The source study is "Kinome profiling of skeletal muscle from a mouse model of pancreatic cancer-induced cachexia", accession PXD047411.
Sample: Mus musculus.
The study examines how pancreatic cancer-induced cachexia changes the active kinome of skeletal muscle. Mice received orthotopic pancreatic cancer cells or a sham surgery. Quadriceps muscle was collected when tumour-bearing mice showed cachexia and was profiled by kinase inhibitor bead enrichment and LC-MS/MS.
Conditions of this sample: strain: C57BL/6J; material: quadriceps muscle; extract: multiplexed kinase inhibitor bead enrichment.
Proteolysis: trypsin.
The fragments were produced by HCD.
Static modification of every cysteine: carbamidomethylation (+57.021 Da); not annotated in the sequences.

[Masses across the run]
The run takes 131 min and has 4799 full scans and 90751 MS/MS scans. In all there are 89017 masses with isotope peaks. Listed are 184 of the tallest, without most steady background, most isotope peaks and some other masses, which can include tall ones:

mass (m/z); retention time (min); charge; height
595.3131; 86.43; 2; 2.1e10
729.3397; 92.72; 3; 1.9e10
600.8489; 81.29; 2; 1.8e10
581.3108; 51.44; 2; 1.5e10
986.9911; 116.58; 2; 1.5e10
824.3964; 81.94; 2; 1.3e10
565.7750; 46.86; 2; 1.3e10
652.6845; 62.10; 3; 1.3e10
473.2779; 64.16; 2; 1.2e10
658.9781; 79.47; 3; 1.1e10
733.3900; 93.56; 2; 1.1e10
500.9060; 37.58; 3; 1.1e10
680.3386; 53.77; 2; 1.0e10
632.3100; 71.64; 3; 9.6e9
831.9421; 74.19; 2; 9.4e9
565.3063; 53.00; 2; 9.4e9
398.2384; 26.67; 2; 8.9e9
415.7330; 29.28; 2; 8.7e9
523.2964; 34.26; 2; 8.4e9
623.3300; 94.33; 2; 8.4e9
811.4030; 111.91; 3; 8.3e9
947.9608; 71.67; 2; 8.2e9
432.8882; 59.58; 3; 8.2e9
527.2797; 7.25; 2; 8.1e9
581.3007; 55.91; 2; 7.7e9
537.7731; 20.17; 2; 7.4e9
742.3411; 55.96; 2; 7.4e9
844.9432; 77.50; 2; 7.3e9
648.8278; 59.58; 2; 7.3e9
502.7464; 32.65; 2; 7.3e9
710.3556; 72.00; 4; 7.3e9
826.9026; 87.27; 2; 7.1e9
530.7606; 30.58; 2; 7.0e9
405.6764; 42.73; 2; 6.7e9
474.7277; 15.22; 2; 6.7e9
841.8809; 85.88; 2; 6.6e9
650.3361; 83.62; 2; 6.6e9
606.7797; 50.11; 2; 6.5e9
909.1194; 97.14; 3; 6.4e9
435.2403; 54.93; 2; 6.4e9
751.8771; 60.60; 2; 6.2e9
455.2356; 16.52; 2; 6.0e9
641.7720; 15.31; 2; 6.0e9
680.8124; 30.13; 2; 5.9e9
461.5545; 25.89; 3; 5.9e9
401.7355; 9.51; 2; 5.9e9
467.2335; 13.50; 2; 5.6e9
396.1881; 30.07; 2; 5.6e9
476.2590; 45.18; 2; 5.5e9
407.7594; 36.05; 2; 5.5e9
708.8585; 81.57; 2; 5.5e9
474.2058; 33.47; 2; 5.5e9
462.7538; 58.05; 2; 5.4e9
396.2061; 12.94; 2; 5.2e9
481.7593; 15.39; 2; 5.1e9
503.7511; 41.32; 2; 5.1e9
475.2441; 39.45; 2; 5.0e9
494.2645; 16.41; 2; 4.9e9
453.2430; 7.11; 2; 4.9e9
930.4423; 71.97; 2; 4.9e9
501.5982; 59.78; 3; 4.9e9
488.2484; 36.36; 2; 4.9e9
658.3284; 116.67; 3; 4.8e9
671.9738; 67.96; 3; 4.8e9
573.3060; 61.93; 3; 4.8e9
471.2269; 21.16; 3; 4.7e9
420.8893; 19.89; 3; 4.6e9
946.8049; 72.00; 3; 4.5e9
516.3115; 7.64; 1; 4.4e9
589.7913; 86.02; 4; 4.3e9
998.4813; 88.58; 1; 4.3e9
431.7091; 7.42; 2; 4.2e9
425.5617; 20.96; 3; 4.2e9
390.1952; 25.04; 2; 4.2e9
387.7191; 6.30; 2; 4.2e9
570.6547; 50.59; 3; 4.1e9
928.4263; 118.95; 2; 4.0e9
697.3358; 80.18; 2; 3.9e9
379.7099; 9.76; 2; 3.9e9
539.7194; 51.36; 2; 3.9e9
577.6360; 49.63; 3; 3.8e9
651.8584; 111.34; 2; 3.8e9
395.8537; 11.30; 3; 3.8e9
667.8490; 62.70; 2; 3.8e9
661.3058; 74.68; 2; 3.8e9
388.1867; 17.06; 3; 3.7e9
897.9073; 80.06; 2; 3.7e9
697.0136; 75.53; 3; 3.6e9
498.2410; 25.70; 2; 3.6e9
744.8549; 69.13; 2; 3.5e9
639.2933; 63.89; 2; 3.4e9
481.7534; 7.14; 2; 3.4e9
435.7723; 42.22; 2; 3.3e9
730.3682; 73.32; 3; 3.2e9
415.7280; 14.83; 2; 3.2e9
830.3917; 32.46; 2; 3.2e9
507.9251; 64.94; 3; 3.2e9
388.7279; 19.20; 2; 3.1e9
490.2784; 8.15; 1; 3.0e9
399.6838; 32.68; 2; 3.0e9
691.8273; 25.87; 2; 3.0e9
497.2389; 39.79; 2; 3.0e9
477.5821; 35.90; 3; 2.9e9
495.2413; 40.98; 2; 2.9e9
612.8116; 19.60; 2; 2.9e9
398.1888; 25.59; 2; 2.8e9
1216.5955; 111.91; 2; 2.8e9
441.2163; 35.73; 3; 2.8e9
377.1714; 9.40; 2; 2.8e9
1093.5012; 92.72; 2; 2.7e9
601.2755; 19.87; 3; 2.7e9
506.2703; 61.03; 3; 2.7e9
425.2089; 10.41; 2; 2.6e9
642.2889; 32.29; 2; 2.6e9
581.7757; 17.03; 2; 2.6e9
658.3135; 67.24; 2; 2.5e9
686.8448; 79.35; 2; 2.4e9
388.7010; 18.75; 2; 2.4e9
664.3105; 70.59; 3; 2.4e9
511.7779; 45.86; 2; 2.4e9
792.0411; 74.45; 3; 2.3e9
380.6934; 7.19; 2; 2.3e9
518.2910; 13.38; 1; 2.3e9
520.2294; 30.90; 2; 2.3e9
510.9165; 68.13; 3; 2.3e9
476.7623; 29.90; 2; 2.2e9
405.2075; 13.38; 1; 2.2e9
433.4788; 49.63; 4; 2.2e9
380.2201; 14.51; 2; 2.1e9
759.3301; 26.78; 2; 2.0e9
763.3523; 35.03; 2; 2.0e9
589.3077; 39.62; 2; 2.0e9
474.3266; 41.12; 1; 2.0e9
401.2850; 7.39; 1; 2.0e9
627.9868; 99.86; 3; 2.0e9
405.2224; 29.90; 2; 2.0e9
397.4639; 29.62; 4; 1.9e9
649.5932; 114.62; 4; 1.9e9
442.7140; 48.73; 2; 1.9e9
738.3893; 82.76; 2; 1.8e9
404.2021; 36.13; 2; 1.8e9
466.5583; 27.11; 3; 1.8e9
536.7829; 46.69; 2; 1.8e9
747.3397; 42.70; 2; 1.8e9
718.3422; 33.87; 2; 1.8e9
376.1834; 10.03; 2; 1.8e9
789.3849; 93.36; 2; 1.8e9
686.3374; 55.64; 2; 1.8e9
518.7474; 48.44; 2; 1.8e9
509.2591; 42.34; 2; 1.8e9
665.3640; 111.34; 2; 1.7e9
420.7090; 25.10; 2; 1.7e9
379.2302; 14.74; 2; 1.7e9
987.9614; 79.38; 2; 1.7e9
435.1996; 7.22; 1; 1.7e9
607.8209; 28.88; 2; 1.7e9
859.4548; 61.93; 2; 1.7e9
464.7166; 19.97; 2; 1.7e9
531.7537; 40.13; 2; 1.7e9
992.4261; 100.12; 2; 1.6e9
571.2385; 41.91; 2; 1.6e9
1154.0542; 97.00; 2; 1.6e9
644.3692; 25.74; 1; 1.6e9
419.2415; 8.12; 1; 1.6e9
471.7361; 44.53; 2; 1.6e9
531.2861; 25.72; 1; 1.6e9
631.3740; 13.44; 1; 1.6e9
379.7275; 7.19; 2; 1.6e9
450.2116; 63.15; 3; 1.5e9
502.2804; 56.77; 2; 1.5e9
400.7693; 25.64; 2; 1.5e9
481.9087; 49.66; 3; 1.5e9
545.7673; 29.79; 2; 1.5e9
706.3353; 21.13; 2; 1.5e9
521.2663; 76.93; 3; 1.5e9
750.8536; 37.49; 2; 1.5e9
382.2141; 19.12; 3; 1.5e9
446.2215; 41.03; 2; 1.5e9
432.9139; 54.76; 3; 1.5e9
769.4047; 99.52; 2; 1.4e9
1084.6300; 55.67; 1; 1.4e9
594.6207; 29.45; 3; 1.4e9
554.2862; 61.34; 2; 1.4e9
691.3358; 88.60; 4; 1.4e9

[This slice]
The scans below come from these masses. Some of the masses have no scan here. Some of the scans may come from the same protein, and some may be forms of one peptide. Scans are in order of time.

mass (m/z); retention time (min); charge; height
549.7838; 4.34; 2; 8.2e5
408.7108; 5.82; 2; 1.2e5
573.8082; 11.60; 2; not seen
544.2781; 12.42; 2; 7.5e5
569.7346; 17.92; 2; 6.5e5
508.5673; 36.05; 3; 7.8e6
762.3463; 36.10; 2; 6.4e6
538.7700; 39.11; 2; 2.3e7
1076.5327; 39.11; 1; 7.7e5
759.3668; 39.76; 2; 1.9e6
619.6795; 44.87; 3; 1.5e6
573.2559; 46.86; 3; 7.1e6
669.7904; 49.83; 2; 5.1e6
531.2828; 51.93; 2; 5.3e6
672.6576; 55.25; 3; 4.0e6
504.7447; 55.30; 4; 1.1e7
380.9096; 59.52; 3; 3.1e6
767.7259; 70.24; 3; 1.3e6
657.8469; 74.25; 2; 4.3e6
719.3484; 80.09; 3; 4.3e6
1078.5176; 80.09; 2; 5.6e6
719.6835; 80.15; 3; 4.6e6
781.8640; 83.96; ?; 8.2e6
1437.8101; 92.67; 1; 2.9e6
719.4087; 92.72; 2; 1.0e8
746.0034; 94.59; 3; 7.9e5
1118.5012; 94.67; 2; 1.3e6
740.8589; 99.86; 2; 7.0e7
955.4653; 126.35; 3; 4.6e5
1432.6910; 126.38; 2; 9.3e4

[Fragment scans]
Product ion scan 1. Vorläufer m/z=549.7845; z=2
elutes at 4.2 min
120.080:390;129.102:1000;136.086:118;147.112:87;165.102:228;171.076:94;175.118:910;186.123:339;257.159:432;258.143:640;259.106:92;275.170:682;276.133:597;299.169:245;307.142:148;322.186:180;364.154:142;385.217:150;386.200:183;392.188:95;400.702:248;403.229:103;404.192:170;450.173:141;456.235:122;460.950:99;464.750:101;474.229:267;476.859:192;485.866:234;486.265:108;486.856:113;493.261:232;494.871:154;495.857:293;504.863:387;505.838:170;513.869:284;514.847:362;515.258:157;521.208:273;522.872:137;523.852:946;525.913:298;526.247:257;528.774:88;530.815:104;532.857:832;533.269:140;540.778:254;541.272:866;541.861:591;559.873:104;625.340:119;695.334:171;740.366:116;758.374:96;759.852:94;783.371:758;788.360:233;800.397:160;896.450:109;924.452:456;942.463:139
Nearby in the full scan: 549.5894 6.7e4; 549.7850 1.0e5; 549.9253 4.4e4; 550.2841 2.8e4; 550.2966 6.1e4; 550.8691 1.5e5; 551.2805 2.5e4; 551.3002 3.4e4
Top hit: no peptide assigned

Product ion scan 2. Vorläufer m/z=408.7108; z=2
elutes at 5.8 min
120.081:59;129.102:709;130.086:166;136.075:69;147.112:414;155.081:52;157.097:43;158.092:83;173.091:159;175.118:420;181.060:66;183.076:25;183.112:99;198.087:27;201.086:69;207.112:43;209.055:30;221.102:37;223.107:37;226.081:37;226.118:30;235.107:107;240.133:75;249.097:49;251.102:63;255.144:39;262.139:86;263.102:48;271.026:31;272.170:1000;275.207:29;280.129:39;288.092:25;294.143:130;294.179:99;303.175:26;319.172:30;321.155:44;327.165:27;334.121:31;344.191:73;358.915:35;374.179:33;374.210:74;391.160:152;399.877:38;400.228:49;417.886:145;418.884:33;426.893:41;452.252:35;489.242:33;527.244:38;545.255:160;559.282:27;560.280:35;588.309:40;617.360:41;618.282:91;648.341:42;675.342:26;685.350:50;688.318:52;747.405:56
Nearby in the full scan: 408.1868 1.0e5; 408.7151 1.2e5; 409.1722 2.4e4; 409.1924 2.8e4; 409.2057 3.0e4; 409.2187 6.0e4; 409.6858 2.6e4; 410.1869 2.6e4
Top hit: KEATDPR - good, 95%
Source protein: F-actin-capping protein subunit alpha-2 (Capza2, P47754)
Matched peaks: 158.092 y1-NH3, 175.118 y1, 240.133 b2-H2O, 255.144 y2-NH3, 272.170 y2, 527.244 b5-H2O, 545.255 b5, 559.282 y5, 688.318 y6

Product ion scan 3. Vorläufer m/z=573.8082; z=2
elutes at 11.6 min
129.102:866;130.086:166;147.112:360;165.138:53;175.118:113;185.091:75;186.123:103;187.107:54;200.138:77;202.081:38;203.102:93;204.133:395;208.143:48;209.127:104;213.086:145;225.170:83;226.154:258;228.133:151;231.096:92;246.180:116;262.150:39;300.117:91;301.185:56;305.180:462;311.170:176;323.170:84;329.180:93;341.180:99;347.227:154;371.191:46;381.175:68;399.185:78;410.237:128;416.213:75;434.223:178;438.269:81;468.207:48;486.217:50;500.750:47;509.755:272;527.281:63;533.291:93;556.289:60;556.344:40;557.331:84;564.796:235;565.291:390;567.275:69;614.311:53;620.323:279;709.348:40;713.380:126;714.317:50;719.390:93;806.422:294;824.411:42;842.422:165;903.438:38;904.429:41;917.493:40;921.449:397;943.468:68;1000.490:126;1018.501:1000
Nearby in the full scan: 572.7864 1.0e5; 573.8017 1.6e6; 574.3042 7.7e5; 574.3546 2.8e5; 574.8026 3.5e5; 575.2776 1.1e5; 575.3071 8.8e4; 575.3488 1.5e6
Top hit: KPDSVSVETGK - good, 90%
Source protein: Myosin-binding protein C, fast-type (Mybpc2, Q5XKE0)
Matched peaks: 129.102 y1-H2O, 130.086 y1-NH3, 147.112 y1, 185.091 internal-PD-CO, 186.123 y2-H2O, 187.107 y2-NH3, 203.102 internal-ET-CO, 204.133 y2, 208.143 b2-H2O, 209.127 b2-NH3, 213.086 internal-PD, 226.154 b2, 231.096 internal-ET, 300.117 internal-PDS, 305.180 y3, 323.170 b3-H2O, 341.180 b3, 399.185 internal-PDSV, 416.213 y4-H2O, 434.223 y4, 486.217 internal-PDSVS, 500.750 b10²⁺, 509.755 y10²⁺, 527.281 b5, 533.291 y5, 564.796 precursor-H2O²⁺, 565.291 precursor-NH3²⁺, 614.311 b6, 620.323 y6, 713.380 b7, 719.390 y7, 806.422 y8, 824.411 b8-H2O, 842.422 b8, 903.438 y9-H2O, 904.429 y9-NH3, 921.449 y9, 943.468 b9, 1000.490 b10, 1018.501 y10

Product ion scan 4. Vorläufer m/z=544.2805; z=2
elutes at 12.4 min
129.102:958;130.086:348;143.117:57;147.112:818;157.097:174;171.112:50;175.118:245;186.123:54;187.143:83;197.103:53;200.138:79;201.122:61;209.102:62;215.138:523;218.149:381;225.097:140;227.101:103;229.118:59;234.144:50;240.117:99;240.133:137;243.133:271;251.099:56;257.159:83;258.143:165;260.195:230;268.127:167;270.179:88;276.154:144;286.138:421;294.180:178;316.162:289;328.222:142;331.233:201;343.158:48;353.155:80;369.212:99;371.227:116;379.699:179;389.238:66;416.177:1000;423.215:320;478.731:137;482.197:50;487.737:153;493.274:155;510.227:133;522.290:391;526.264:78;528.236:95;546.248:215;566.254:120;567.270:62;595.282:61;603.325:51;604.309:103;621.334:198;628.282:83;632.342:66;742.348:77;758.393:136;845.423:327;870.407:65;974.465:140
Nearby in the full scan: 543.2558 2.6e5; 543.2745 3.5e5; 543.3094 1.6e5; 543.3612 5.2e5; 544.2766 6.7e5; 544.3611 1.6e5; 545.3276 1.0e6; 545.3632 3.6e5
Top hit: IESHQFQAK - firm, 99%
Source protein: F-actin-capping protein subunit alpha-2 (Capza2, P47754)
Matched peaks: 129.102 y1-H2O, 130.086 y1-NH3, 147.112 y1, 200.138 y2-H2O, 201.122 y2-NH3, 215.138 a2, 218.149 y2, 243.133 b2, 353.155 internal-SHQ, 379.699 y6²⁺, 423.215 y7²⁺, 478.731 y8-H2O²⁺, 482.197 internal-ESHQ, 487.737 y8²⁺, 493.274 y4, 595.282 b5, 604.309 y5-NH3, 621.334 y5, 742.348 b6, 758.393 y6, 845.423 y7, 870.407 b7, 974.465 y8

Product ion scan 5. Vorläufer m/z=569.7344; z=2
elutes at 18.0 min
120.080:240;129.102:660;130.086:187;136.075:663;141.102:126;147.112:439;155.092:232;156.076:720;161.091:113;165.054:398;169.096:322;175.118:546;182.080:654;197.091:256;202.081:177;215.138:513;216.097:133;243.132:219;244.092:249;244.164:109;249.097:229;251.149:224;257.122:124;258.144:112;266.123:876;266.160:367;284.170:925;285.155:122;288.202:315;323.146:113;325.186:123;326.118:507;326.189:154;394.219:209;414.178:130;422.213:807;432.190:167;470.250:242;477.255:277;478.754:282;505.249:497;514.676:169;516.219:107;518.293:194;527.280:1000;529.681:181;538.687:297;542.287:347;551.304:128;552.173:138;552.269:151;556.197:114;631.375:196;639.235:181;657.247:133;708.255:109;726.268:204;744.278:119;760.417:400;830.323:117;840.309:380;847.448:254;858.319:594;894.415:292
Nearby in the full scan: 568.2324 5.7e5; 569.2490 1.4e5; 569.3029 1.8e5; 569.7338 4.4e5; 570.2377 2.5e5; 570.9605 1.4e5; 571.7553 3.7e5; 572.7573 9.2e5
Top hit: ESHDSTSNVY - firm, 99%
Source protein: Myosin-binding protein C, fast-type (Mybpc2, Q5XKE0)
Matched peaks: 136.075 imm(Y), 182.080 y1, 556.197 b5, 639.235 b6-H2O, 657.247 b6, 726.268 b7-H2O, 744.278 b7, 830.323 a8, 840.309 b8-H2O, 858.319 b8

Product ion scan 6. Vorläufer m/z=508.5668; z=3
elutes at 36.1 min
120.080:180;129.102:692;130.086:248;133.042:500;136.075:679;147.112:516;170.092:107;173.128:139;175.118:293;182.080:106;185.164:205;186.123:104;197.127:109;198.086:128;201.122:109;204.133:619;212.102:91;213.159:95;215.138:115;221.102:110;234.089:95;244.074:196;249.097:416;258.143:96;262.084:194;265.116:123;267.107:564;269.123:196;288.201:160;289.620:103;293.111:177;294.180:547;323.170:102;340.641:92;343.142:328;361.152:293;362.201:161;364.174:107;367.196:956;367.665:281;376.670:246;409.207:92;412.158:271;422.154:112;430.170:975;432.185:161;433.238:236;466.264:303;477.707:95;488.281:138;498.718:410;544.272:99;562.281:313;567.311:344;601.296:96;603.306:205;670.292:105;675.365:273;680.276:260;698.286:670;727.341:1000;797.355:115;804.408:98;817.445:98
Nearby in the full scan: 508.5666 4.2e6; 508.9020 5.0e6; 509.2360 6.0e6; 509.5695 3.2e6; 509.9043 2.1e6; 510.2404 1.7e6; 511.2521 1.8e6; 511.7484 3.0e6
Top hit: EHYPNGVCTVYGK - firm, 99%
Source protein: F-actin-capping protein subunit alpha-2 (Capza2, P47754)
Matched peaks: 129.102 y1-H2O, 130.086 y1-NH3, 133.042 imm(C(cam)), 136.075 imm(Y), 147.112 y1, 173.128 internal-TV-CO, 186.123 y2-H2O, 201.122 internal-TV, 204.133 y2, 212.102 internal-PN, 234.089 internal-CT-CO, 244.074 internal-CT-H2O, 249.097 b2-H2O, 262.084 internal-CT, 267.107 b2, 269.123 internal-PNG, 340.641 b6-H2O²⁺, 343.142 internal-VCT-H2O, 361.152 internal-VCT, 364.174 y6²⁺, 367.196 y3, 412.158 b3-H2O, 430.170 b3, 432.185 internal-YPNG, 466.264 y4, 567.311 y5, 670.292 a6, 680.276 b6-H2O, 698.286 b6, 727.341 y6, 797.355 b7
Likely co-fragmented peptide: YEETQAELEASQK (3+), giving 293.111 b2, 362.201 y3, 422.154 b3, 433.238 y4, 562.281 y5, 675.365 y6, 804.408 y7

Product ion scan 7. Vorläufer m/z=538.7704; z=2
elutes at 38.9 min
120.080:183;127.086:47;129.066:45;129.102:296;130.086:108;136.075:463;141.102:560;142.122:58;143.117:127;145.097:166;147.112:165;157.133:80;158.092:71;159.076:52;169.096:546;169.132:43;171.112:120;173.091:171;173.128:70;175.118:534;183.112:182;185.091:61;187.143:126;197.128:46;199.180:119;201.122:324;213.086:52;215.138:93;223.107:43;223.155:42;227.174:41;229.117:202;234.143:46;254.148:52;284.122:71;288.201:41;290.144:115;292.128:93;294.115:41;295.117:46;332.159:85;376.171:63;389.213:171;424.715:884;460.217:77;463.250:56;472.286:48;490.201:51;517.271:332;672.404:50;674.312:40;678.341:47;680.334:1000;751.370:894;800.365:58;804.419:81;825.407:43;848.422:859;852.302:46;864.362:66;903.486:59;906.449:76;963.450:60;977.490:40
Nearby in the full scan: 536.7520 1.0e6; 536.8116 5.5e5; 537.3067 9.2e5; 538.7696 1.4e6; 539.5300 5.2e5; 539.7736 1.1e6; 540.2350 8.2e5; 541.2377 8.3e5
Top hit: LDPAYQVDR - firm, 99%
Source protein: Myosin-binding protein C, fast-type (Mybpc2, Q5XKE0)
Matched peaks: 136.075 imm(Y), 141.102 internal-PA-CO, 158.092 y1-NH3, 169.096 internal-PA, 175.118 y1, 185.091 internal-DP-CO, 201.122 a2, 213.086 internal-DP, 229.117 b2, 284.122 internal-DPA, 290.144 y2, 292.128 internal-YQ, 332.159 y5-NH3²⁺, 389.213 y3, 424.715 y7²⁺, 460.217 internal-PAYQ, 517.271 y4, 674.312 internal-PAYQVD, 680.334 y5, 751.370 y6, 848.422 y7, 963.450 y8

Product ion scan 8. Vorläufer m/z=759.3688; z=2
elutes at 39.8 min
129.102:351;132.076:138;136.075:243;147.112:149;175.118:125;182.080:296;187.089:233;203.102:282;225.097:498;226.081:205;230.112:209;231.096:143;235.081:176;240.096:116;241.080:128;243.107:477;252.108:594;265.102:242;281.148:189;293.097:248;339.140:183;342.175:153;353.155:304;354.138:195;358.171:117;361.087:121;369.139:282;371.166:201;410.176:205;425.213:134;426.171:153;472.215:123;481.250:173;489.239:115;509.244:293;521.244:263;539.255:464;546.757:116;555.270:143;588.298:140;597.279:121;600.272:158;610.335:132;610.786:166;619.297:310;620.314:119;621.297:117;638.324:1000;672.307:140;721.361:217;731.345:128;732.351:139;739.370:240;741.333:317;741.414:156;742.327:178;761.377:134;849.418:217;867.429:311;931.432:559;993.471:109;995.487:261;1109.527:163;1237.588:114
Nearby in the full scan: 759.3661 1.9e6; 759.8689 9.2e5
Top hit: NHSSLVTQQNQVY - firm, 99%
Source protein: Kelch-like protein 41 (Klhl41, A2AUC9)
Matched peaks: 136.075 imm(Y), 182.080 y1, 225.097 internal-HS, 230.112 internal-TQ, 235.081 b2-NH3, 243.107 internal-QN, 252.108 b2, 281.148 y2, 339.140 b3, 342.175 internal-NQV, 358.171 internal-TQQ, 371.166 internal-QQN, 425.213 b8-H2O²⁺, 426.171 b4, 472.215 internal-TQQN, 489.239 b9-H2O²⁺, 521.244 b5-H2O, 539.255 b5, 546.757 b10-NH3²⁺, 555.270 b10²⁺, 610.786 b11-NH3²⁺, 619.297 b11²⁺, 620.314 b6-H2O, 621.297 b6-NH3, 638.324 b6, 721.361 b7-H2O, 739.370 b7, 849.418 b8-H2O, 867.429 b8, 995.487 b9, 1109.527 b10, 1237.588 b11

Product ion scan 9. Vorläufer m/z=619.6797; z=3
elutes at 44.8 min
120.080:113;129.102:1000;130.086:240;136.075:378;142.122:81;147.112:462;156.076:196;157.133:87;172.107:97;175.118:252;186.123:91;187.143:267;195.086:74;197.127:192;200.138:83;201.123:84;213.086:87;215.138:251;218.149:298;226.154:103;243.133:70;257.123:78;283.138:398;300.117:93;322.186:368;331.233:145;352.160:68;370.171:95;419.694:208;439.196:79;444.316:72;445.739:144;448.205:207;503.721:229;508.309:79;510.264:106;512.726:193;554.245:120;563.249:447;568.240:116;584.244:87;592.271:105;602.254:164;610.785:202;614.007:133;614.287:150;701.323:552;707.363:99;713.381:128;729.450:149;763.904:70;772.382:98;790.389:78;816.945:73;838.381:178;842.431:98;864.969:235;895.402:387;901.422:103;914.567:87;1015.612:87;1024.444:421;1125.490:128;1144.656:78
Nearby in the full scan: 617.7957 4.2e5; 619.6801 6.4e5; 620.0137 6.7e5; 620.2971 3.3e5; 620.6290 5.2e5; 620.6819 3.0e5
Compared with scan 3, the neutral mass is about 710.42 Da heavier. Shared peaks include scan 3's b2, b7, b8 and y1. Shifted by that mass, divided by the ion's charge: scan 3's y2 to 914.567 (y9 here), y3 to 1015.612 (y10 here), y4 to 1144.656 (y11 here), y10²⁺ to 864.969 (y17²⁺ here).
Top hit: KPDSVSVETGKDAVILAK - firm, 99%
Source protein: Myosin-binding protein C, fast-type (Mybpc2, Q5XKE0)
Matched peaks: 129.102 y1-H2O, 130.086 y1-NH3, 147.112 y1, 200.138 y2-H2O, 201.123 y2-NH3, 218.149 y2, 226.154 b2, 300.117 internal-PDS, 331.233 y3, 444.316 y4, 508.309 y10²⁺, 614.007 precursor-NH3³⁺, 707.363 b14²⁺, 713.381 b7, 729.450 y7, 763.904 b15²⁺, 842.431 b8, 864.969 y17²⁺, 914.567 y9, 1015.612 y10, 1144.656 y11

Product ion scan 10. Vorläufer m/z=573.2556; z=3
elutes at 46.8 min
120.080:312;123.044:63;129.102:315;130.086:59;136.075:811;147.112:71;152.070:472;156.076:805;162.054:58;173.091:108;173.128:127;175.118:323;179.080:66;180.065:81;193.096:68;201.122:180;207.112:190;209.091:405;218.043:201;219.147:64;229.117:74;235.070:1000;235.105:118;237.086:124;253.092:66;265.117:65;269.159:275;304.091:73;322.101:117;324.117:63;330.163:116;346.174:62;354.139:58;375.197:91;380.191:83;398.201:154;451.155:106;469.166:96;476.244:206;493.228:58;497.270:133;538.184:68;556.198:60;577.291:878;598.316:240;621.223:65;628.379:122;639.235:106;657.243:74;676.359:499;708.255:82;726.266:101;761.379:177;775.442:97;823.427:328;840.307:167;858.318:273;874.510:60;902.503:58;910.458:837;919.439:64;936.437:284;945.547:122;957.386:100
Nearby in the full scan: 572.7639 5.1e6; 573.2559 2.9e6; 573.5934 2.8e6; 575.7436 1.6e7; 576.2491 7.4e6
Against scan 5, this peptide measures about 579.29 Da heavier. The peaks in common include scan 5's b5, b6 and b8. Moved by the same mass: that scan's y1 to 761.379 (y6 here).
Top hit: ESHDSTSNVYTVELH - firm, 99%
Source protein: Myosin-binding protein C, fast-type (Mybpc2, Q5XKE0)
Matched peaks: 136.075 imm(Y), 156.076 y1, 269.159 y2, 330.163 internal-TVE, 354.139 b3, 380.191 y3-H2O, 398.201 y3, 451.155 b4-H2O, 469.166 b4, 493.228 internal-YTVE, 497.270 y4, 538.184 b5-H2O, 556.198 b5, 598.316 y5, 639.235 b6-H2O, 657.243 b6, 726.266 b7-H2O, 761.379 y6, 840.307 b8-H2O, 858.318 b8, 957.386 b9

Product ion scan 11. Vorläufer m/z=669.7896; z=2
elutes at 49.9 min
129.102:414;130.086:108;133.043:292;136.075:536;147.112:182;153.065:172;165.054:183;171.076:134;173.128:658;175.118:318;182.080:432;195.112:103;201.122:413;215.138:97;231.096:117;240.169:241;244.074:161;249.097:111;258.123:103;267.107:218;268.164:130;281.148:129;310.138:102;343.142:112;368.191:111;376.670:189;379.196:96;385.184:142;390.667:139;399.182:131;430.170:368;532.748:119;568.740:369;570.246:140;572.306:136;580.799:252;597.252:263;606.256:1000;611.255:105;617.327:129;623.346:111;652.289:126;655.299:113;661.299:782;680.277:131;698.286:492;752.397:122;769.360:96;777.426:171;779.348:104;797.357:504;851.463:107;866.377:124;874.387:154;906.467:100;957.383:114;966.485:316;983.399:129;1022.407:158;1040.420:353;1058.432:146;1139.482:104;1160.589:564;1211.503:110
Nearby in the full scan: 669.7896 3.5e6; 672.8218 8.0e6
Against scan 6, the neutral mass is about 185.11 Da lighter. Recurring here: scan 6's b2, b3, b6 and b7. Moved by the same mass: that scan's y3 to 182.080 (y1 here), y4 to 281.148 (y2 here).
Top hit: EHYPNGVCTVY - firm, 99%
Source protein: F-actin-capping protein subunit alpha-2 (Capza2, P47754)
Matched peaks: 133.043 imm(C(cam)), 136.075 imm(Y), 182.080 y1, 249.097 b2-H2O, 267.107 b2, 281.148 y2, 368.191 internal-PNGV, 390.667 b7-NH3²⁺, 399.182 b7²⁺, 430.170 b3, 570.246 b10-H2O²⁺, 680.277 b6-H2O, 698.286 b6, 769.360 a7, 779.348 b7-H2O, 797.357 b7, 957.383 b8, 1040.420 b9-H2O, 1058.432 b9, 1139.482 b10-H2O

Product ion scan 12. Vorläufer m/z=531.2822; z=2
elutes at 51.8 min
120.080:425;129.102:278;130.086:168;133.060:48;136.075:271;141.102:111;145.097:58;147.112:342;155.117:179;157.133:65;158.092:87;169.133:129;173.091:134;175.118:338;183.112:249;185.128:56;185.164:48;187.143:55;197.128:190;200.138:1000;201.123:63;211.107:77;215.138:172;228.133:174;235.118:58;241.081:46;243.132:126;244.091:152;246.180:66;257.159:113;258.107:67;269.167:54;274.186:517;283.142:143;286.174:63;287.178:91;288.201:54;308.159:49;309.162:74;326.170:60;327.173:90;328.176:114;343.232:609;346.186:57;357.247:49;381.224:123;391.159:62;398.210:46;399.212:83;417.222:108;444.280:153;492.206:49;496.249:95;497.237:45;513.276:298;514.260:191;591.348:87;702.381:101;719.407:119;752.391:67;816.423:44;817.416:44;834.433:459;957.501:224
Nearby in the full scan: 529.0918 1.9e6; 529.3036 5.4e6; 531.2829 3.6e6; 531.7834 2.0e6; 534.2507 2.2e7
Top hit: NLDQFTPVK - firm, 99%
Source protein: F-actin-capping protein subunit alpha-2 (Capza2, P47754)
Matched peaks: 120.080 imm(F), 129.102 y1-H2O, 130.086 y1-NH3, 147.112 y1, 169.133 internal-PV-CO, 197.128 internal-PV, 200.138 a2, 211.107 b2-NH3, 228.133 b2, 244.091 internal-DQ, 246.180 y2, 343.232 y3, 391.159 internal-DQF, 444.280 y4, 492.206 internal-DQFT, 591.348 y5, 702.381 y6-NH3, 719.407 y6, 816.423 y7-H2O, 834.433 y7

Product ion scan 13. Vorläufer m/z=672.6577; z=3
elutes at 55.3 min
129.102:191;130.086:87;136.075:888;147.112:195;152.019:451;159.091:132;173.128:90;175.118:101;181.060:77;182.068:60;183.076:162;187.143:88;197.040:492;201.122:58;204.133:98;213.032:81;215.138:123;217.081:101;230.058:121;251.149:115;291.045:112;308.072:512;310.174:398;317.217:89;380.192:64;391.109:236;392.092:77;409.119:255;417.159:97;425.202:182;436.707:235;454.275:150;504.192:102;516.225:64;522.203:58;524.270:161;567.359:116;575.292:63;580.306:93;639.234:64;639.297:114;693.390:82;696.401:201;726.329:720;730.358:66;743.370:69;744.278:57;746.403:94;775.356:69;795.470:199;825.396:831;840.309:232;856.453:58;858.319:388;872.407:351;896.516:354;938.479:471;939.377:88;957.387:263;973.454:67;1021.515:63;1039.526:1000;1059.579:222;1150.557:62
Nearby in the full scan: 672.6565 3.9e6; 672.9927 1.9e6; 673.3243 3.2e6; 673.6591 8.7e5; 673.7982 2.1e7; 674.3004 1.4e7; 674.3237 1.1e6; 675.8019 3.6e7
Compared with scan 10, this peptide measures about 298.21 Da heavier. Recurring here: that scan's b8 and b9. Moved by the same mass: scan 10's y1 to 454.275 (y4 here), y2 to 567.359 (y5 here), y3 to 696.401 (y6 here), y4 to 795.470 (y7 here), y5 to 896.516 (y8 here).
Top hit: ESHDSTSNVYTVELHIGK - firm, 99%
Source protein: Myosin-binding protein C, fast-type (Mybpc2, Q5XKE0)
Matched peaks: 129.102 y1-H2O, 130.086 y1-NH3, 136.075 imm(Y), 147.112 y1, 204.133 y2, 217.081 b2, 317.217 y3, 380.192 internal-ELH, 454.275 y4, 567.359 y5, 639.234 b6-H2O, 696.401 y6, 744.278 b7, 795.470 y7, 840.309 b8-H2O, 858.319 b8, 896.516 y8, 939.377 b9-H2O, 957.387 b9, 1059.579 y9

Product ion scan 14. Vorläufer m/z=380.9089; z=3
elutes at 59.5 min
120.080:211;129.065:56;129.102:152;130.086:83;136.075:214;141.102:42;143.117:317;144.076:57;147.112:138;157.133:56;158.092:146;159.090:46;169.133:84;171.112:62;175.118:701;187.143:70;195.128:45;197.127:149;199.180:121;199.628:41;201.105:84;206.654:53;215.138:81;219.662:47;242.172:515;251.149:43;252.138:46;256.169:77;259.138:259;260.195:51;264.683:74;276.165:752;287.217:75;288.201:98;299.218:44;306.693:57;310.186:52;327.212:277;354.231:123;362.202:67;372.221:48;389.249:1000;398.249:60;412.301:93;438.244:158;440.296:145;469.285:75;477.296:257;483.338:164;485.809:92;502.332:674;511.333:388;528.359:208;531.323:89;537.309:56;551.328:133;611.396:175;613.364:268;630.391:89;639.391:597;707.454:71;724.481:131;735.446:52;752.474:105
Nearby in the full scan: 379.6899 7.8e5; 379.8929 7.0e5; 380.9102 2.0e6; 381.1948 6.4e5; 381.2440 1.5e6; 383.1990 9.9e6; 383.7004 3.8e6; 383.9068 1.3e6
Top hit: LRQLQLELK - firm, 99%
Source protein: Coronin-2B (Coro2b, Q8BH44)
Matched peaks: 129.102 y1-H2O, 130.086 y1-NH3, 147.112 y1, 199.628 b3²⁺, 256.169 b4²⁺, 260.195 y2, 398.249 b3, 483.338 a4, 511.333 b4, 611.396 a5, 639.391 b5, 724.481 a6, 735.446 b6-NH3, 752.474 b6

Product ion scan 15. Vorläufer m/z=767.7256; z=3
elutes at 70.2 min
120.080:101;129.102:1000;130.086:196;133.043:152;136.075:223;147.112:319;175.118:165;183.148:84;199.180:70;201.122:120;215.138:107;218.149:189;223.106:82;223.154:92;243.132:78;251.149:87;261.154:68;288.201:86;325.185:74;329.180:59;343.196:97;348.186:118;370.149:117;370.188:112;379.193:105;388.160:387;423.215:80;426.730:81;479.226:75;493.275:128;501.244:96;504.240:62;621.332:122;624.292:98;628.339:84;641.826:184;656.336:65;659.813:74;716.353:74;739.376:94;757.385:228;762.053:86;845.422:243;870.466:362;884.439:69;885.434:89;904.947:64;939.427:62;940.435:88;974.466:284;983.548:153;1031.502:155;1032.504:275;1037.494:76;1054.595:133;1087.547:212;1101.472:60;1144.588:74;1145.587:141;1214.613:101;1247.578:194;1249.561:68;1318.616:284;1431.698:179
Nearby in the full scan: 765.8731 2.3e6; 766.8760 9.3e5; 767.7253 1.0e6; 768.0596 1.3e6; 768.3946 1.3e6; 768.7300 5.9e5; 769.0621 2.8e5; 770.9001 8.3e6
Against scan 4, this peptide measures about 1213.61 Da heavier. The peaks in common include scan 4's y1, y2, y4, y5, y7, y7²⁺ and y8.
Top hit: KVDGQQTIIACIESHQFQAK - firm, 99%
Source protein: F-actin-capping protein subunit alpha-2 (Capza2, P47754)
Matched peaks: 120.080 imm(F), 129.102 y1-H2O, 130.086 y1-NH3, 133.043 imm(C(cam)), 147.112 y1, 201.122 y2-NH3, 215.138 internal-TI, 218.149 y2, 243.132 internal-IE, 325.185 b3-H2O, 329.180 y3-NH3, 343.196 b3, 370.188 b7-H2O²⁺, 379.193 b7²⁺, 423.215 y7²⁺, 426.730 b8-H2O²⁺, 479.226 y8-NH3²⁺, 493.275 y4, 621.332 y5, 624.292 y10²⁺, 628.339 a6, 656.336 b6, 659.813 y11²⁺, 716.353 y12²⁺, 739.376 b7-H2O, 757.385 b7, 762.053 precursor-NH3³⁺, 845.422 y7, 870.466 b8, 904.947 b16²⁺, 974.466 y8, 983.548 b9, 1037.494 y18²⁺, 1087.547 y9, 1214.613 b11, 1247.578 y10, 1318.616 y11, 1431.698 y12

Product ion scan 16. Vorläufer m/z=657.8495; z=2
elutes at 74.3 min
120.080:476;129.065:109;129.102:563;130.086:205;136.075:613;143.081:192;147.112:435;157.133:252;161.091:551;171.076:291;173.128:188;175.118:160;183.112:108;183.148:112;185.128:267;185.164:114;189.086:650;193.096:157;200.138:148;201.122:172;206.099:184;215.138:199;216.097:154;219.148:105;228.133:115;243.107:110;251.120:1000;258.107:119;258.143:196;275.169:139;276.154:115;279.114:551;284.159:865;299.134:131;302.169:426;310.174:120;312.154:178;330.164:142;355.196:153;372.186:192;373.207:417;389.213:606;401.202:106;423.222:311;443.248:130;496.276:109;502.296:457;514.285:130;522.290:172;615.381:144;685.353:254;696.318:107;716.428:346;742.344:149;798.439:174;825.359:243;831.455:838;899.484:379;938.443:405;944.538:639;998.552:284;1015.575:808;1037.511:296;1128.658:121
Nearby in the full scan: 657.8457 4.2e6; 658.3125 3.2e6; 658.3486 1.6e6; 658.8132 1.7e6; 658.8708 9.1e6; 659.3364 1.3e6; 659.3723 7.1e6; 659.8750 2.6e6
Top hit: TSQVTLYVFEK - firm, 99%
Source protein: Myelin protein P0 (Mpz, P27573)
Matched peaks: 120.080 imm(F), 129.102 y1-H2O, 130.086 y1-NH3, 136.075 imm(Y), 147.112 y1, 161.091 a2, 171.076 b2-H2O, 189.086 b2, 258.143 y2-H2O, 276.154 y2, 299.134 b3-H2O, 423.222 y3, 522.290 y4, 685.353 y5, 798.439 y6, 899.484 y7, 998.552 y8

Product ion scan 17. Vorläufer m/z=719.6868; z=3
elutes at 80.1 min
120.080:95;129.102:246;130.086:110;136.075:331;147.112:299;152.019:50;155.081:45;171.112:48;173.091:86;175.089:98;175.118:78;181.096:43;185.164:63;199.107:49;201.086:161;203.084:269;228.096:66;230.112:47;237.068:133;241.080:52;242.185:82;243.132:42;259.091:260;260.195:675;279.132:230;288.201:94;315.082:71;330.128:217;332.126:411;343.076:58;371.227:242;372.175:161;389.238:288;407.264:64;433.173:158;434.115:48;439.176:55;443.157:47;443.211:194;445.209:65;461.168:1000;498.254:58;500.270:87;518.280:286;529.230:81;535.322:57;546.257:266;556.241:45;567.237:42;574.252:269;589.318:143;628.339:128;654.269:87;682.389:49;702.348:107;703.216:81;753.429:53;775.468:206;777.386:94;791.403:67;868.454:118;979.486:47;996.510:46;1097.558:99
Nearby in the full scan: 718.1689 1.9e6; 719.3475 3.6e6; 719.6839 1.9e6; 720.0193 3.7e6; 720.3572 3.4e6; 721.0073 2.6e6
Top hit: EAPPEDQSPTAEEPTGIFLK via the M+1 peak - good, 85%; or none of these - speculative, 15%
Source protein: Myosin-binding protein C, fast-type (Mybpc2, Q5XKE0)
Matched peaks: 120.080 imm(F), 129.102 y1-H2O, 130.086 y1-NH3, 147.112 y1, 173.091 a2, 201.086 b2, 242.185 y2-H2O, 260.195 y2, 407.264 y3, 775.468 y7

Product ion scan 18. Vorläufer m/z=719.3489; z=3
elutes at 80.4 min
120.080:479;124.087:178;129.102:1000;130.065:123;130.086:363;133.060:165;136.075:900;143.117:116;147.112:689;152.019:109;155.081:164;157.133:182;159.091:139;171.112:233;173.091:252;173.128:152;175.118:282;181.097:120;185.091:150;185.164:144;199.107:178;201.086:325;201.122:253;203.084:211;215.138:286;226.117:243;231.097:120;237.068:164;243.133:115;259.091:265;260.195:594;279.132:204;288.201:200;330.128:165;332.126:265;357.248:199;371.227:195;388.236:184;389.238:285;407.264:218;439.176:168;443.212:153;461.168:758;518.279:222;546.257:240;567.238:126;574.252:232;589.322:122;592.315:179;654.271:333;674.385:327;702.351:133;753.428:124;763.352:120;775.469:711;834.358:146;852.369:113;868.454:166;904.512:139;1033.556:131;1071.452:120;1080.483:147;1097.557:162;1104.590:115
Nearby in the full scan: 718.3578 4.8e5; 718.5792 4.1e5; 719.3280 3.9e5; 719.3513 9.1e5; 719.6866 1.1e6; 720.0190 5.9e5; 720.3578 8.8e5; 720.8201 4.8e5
Top hit: EAPPEDQSPTAEEPTGIFLK - good, 90%
Source protein: Myosin-binding protein C, fast-type (Mybpc2, Q5XKE0)
Matched peaks: 120.080 imm(F), 129.102 y1-H2O, 130.086 y1-NH3, 147.112 y1, 173.091 a2, 201.086 b2, 260.195 y2, 330.128 internal-AEE, 388.236 y7²⁺, 407.264 y3, 567.238 internal-PPEDQ, 654.271 internal-PPEDQS, 775.469 y7, 904.512 y8, 1033.556 y9, 1104.590 y10

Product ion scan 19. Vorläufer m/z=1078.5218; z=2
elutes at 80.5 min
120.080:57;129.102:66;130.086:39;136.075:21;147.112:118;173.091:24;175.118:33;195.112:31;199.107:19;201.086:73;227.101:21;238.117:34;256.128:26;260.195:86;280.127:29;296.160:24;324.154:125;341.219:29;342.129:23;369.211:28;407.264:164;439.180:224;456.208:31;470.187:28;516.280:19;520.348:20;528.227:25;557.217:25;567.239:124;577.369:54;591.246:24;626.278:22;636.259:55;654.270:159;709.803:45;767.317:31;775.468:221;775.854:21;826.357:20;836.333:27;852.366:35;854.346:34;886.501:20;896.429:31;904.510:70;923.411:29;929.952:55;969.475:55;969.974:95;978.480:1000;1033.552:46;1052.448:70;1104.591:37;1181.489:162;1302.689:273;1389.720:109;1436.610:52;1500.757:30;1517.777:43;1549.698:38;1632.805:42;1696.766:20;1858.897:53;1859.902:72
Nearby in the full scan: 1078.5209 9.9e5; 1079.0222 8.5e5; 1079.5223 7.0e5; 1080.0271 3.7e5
The same neutral mass as scan 18, at another charge and at about the same time. The peaks in common include that scan's b2, y1, y2, y3, y7, y8, y9 and y10.
Top hit: EAPPEDQSPTAEEPTGIFLK - firm, 99%
Source protein: Myosin-binding protein C, fast-type (Mybpc2, Q5XKE0)
Matched peaks: 120.080 imm(F), 129.102 y1-H2O, 130.086 y1-NH3, 147.112 y1, 173.091 a2, 195.112 internal-PP, 199.107 internal-PT, 201.086 b2, 227.101 internal-PE, 238.117 internal-PTG-H2O, 256.128 internal-PTG, 260.195 y2, 280.127 b3-H2O, 324.154 internal-PPE, 342.129 internal-PED, 369.211 internal-PTGI, 407.264 y3, 439.180 internal-PPED, 470.187 internal-PEDQ, 516.280 internal-PTGIF, 520.348 y4, 528.227 internal-PTAEE, 557.217 internal-PEDQS, 567.239 internal-PPEDQ, 577.369 y5, 654.270 internal-PPEDQS, 767.317 b7, 775.468 y7, 826.357 a8, 836.333 b8-H2O, 854.346 b8, 886.501 y8-H2O, 904.510 y8, 929.952 y17²⁺, 969.475 y18-H2O²⁺, 969.974 y18-NH3²⁺, 978.480 y18²⁺, 1033.552 y9, 1052.448 b10, 1104.591 y10, 1302.689 y12, 1389.720 y13, 1500.757 y14-NH3, 1517.777 y14, 1632.805 y15, 1858.897 y17, 1859.902 y17 isotope

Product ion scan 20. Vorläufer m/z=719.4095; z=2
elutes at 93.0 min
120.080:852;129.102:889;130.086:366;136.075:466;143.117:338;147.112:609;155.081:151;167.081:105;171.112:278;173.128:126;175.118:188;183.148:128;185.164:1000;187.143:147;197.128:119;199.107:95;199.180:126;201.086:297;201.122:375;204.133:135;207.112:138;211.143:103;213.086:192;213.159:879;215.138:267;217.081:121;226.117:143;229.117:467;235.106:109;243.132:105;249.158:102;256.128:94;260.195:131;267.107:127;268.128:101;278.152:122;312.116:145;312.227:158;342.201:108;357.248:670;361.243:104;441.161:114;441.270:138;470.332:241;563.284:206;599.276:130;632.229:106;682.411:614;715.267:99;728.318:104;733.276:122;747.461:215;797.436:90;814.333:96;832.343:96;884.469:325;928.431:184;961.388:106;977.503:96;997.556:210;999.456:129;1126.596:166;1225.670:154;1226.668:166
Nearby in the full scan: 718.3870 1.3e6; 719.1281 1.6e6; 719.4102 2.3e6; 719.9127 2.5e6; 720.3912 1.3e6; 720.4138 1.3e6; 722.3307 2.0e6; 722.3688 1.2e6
Top hit: LVVEISDPDLPLK - firm, 99%
Source protein: Myosin-binding protein C, fast-type (Mybpc2, Q5XKE0)
Matched peaks: 129.102 y1-H2O, 130.086 y1-NH3, 147.112 y1, 185.164 a2, 213.159 b2, 260.195 y2, 312.227 b3, 342.201 internal-VEI, 357.248 y3, 441.270 b4, 470.332 y4, 682.411 y6, 797.436 y7, 884.469 y8, 997.556 y9, 1126.596 y10, 1225.670 y11, 1226.668 y11 isotope
Likely co-fragmented peptide: TDDHYTVETDSFSSVLTIK (3+), giving 217.081 b2, 361.243 y3, 632.229 b5, 733.276 b6, 747.461 y7, 832.343 b7, 961.388 b8

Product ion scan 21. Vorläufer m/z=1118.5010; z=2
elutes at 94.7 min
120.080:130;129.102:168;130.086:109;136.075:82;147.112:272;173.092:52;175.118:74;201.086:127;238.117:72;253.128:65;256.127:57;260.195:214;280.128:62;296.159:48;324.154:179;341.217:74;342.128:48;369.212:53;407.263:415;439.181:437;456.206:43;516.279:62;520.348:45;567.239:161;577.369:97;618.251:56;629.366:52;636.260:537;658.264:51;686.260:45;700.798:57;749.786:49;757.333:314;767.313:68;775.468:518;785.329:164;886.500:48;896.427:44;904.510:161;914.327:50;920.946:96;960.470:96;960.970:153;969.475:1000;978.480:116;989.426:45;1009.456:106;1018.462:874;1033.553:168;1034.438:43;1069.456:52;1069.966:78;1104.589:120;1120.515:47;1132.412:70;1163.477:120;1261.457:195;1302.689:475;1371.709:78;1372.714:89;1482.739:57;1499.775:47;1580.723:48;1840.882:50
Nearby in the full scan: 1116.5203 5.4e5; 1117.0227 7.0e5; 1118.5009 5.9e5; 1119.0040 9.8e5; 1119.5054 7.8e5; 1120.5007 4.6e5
Relative to scan 19, the neutral mass is about 79.96 Da heavier. The peaks in common include that scan's y3, y4, y5, y7, y8, y9, y10 and y12. Moved by the same mass, divided by the ion's charge: scan 19's b10 to 1132.412, y18²⁺ to 1018.462.
Top hit: EAPPEDQS[Phospho]PTAEEPTGIFLK - firm, 99%
Source protein: Myosin-binding protein C, fast-type (Mybpc2, Q5XKE0)
Matched peaks: 120.080 imm(F), 129.102 y1-H2O, 130.086 y1-NH3, 147.112 y1, 173.092 a2, 201.086 b2, 238.117 internal-PTG-H2O, 256.127 internal-PTG, 260.195 y2, 280.128 b3-H2O, 324.154 internal-PPE, 342.128 internal-PED, 369.212 internal-PTGI, 407.263 y3, 439.181 internal-PPED, 516.279 internal-PTGIF, 520.348 y4, 567.239 internal-PPEDQ, 577.369 y5, 629.366 internal-PTGIFL, 767.313 b7, 775.468 y7, 886.500 y8-H2O, 904.510 y8, 920.946 y17-H3PO4²⁺, 969.475 y18-H3PO4²⁺, 1009.456 y18-H2O²⁺, 1018.462 y18²⁺, 1033.553 y9, 1034.438 b10-H3PO4, 1104.589 y10, 1132.412 b10, 1302.689 y12, 1371.709 y13-H3PO4, 1372.714 y13-H3PO4 isotope, 1499.775 y14-H3PO4, 1580.723 y14-NH3, 1840.882 y17-H3PO4

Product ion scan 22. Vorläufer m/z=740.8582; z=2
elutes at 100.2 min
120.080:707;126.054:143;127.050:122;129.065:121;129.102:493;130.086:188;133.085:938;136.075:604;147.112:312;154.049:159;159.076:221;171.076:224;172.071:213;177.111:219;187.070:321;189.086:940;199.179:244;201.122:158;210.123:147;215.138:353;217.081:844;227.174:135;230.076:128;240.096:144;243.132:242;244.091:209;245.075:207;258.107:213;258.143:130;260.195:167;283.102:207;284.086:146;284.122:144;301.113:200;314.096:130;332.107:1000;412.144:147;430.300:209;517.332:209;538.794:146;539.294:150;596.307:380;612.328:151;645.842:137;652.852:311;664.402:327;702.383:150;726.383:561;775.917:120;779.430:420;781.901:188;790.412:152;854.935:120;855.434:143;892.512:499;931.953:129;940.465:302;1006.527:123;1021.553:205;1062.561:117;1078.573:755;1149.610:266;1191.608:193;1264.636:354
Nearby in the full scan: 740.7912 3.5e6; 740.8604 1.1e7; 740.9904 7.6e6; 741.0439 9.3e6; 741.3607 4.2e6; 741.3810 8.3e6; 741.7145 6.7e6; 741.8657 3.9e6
Top hit: SEDAGELDFSGLLK - firm, 99%
Source protein: Myosin-binding protein C, fast-type (Mybpc2, Q5XKE0)
Matched peaks: 120.080 imm(F), 129.065 internal-AG, 129.102 y1-H2O, 130.086 y1-NH3, 147.112 y1, 159.076 internal-DA-CO, 187.070 internal-DA, 189.086 a2, 199.179 internal-LL-CO, 215.138 internal-EL-CO, 217.081 b2, 227.174 internal-LL, 240.096 internal-AGE-H2O, 243.132 internal-EL, 244.091 internal-DAG, 245.075 internal-ED, 258.107 internal-AGE, 258.143 internal-SGL, 260.195 y2, 314.096 b3-H2O, 332.107 b3, 430.300 y4, 517.332 y5, 664.402 y6, 779.430 y7, 892.512 y8, 1021.553 y9, 1078.573 y10, 1149.610 y11, 1264.636 y12

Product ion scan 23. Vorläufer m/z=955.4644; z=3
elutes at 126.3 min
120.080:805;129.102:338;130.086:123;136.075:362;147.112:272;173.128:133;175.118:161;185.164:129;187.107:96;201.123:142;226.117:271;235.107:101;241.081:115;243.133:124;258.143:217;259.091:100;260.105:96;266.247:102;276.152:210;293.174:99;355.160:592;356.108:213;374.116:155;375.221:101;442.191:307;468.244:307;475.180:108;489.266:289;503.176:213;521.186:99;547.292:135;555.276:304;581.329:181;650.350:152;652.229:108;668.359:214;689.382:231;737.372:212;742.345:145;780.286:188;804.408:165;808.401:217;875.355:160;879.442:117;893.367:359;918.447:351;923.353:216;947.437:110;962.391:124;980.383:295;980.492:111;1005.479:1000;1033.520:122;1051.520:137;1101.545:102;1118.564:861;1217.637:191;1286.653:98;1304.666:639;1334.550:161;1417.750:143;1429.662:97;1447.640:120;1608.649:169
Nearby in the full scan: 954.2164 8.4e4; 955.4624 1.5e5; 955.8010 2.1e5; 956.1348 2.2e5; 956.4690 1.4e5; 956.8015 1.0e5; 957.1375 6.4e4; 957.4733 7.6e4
Top hit: EEDFMQLSPQELISVISNDSLNVEK - firm, 99%
Source protein: Kelch-like protein 41 (Klhl41, A2AUC9)
Matched peaks: 120.080 imm(F), 129.102 y1-H2O, 130.086 y1-NH3, 147.112 y1, 173.128 internal-LS-CO, 187.107 internal-SV, 201.123 internal-LS, 226.117 internal-PQ, 241.081 b2-H2O, 243.133 internal-EL, 258.143 y2-H2O, 259.091 b2, 260.105 internal-MQ, 276.152 y2, 355.160 internal-PQE, 356.108 b3-H2O, 374.116 b3, 375.221 y3, 442.191 internal-SPQE, 468.244 internal-PQEL, 489.266 y4, 503.176 b4-H2O, 521.186 b4, 581.329 internal-PQELI, 652.229 b5, 668.359 internal-PQELIS, 689.382 y6, 780.286 b6, 804.408 y7, 875.355 b7-H2O, 893.367 b7, 918.447 y8, 962.391 b8-H2O, 1005.479 y9, 1101.545 y10-NH3, 1118.564 y10, 1217.637 y11, 1286.653 y12-H2O, 1304.666 y12, 1334.550 b11, 1417.750 y13, 1447.640 b12

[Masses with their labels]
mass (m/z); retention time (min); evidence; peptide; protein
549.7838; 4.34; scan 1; no label; -
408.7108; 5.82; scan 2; KEATDPR; Capza2
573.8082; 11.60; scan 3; KPDSVSVETGK; Mybpc2
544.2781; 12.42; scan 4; IESHQFQAK; Capza2
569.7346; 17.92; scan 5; ESHDSTSNVY; Mybpc2
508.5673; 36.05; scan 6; EHYPNGVCTVYGK; Capza2
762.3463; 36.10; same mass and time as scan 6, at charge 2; EHYPNGVCTVYGK; Capza2
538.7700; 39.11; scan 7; LDPAYQVDR; Mybpc2
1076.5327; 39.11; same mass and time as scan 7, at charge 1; LDPAYQVDR; Mybpc2
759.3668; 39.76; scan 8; NHSSLVTQQNQVY; Klhl41
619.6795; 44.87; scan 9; KPDSVSVETGKDAVILAK; Mybpc2
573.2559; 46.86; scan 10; ESHDSTSNVYTVELH; Mybpc2
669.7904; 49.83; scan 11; EHYPNGVCTVY; Capza2
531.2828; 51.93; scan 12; NLDQFTPVK; Capza2
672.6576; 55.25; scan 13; ESHDSTSNVYTVELHIGK; Mybpc2
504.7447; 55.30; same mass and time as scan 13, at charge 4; ESHDSTSNVYTVELHIGK; Mybpc2
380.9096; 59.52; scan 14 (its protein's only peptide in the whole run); LRQLQLELK; Coro2b (rests on one peptide)
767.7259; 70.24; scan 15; KVDGQQTIIACIESHQFQAK; Capza2
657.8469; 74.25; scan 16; TSQVTLYVFEK; Mpz
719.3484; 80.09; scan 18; EAPPEDQSPTAEEPTGIFLK; Mybpc2
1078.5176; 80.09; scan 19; EAPPEDQSPTAEEPTGIFLK; Mybpc2
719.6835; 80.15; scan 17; EAPPEDQSPTAEEPTGIFLK via the M+1 peak; Mybpc2
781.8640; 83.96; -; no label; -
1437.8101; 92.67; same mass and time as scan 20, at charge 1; LVVEISDPDLPLK; Mybpc2
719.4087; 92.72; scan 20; LVVEISDPDLPLK; Mybpc2
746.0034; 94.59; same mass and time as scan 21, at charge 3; EAPPEDQS[Phospho]PTAEEPTGIFLK; Mybpc2
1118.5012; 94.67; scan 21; EAPPEDQS[Phospho]PTAEEPTGIFLK; Mybpc2
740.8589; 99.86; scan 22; SEDAGELDFSGLLK; Mybpc2
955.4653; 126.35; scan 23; EEDFMQLSPQELISVISNDSLNVEK; Klhl41
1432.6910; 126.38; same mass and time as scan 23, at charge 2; EEDFMQLSPQELISVISNDSLNVEK; Klhl41

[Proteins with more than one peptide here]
- Scans 2, 4, 6, 11, 12 and 15: 6 peptides of F-actin-capping protein subunit alpha-2 (Capza2, P47754). These scans cover residues 58-66, 103-109 and 134-166 of its 286 residues.
- Scans 3, 5, 7, 9, 10, 13, 17, 18, 19, 20, 21 and 22: 9 peptides of Myosin-binding protein C, fast-type (Mybpc2, Q5XKE0). These scans cover residues 33-70, 104-121, 172-185, 257-265 and 271-283 of its 1136 residues.
- Scans 8 and 23: 2 peptides of Kelch-like protein 41 (Klhl41, A2AUC9). These scans cover residues 168-192 and 336-348 of its 606 residues.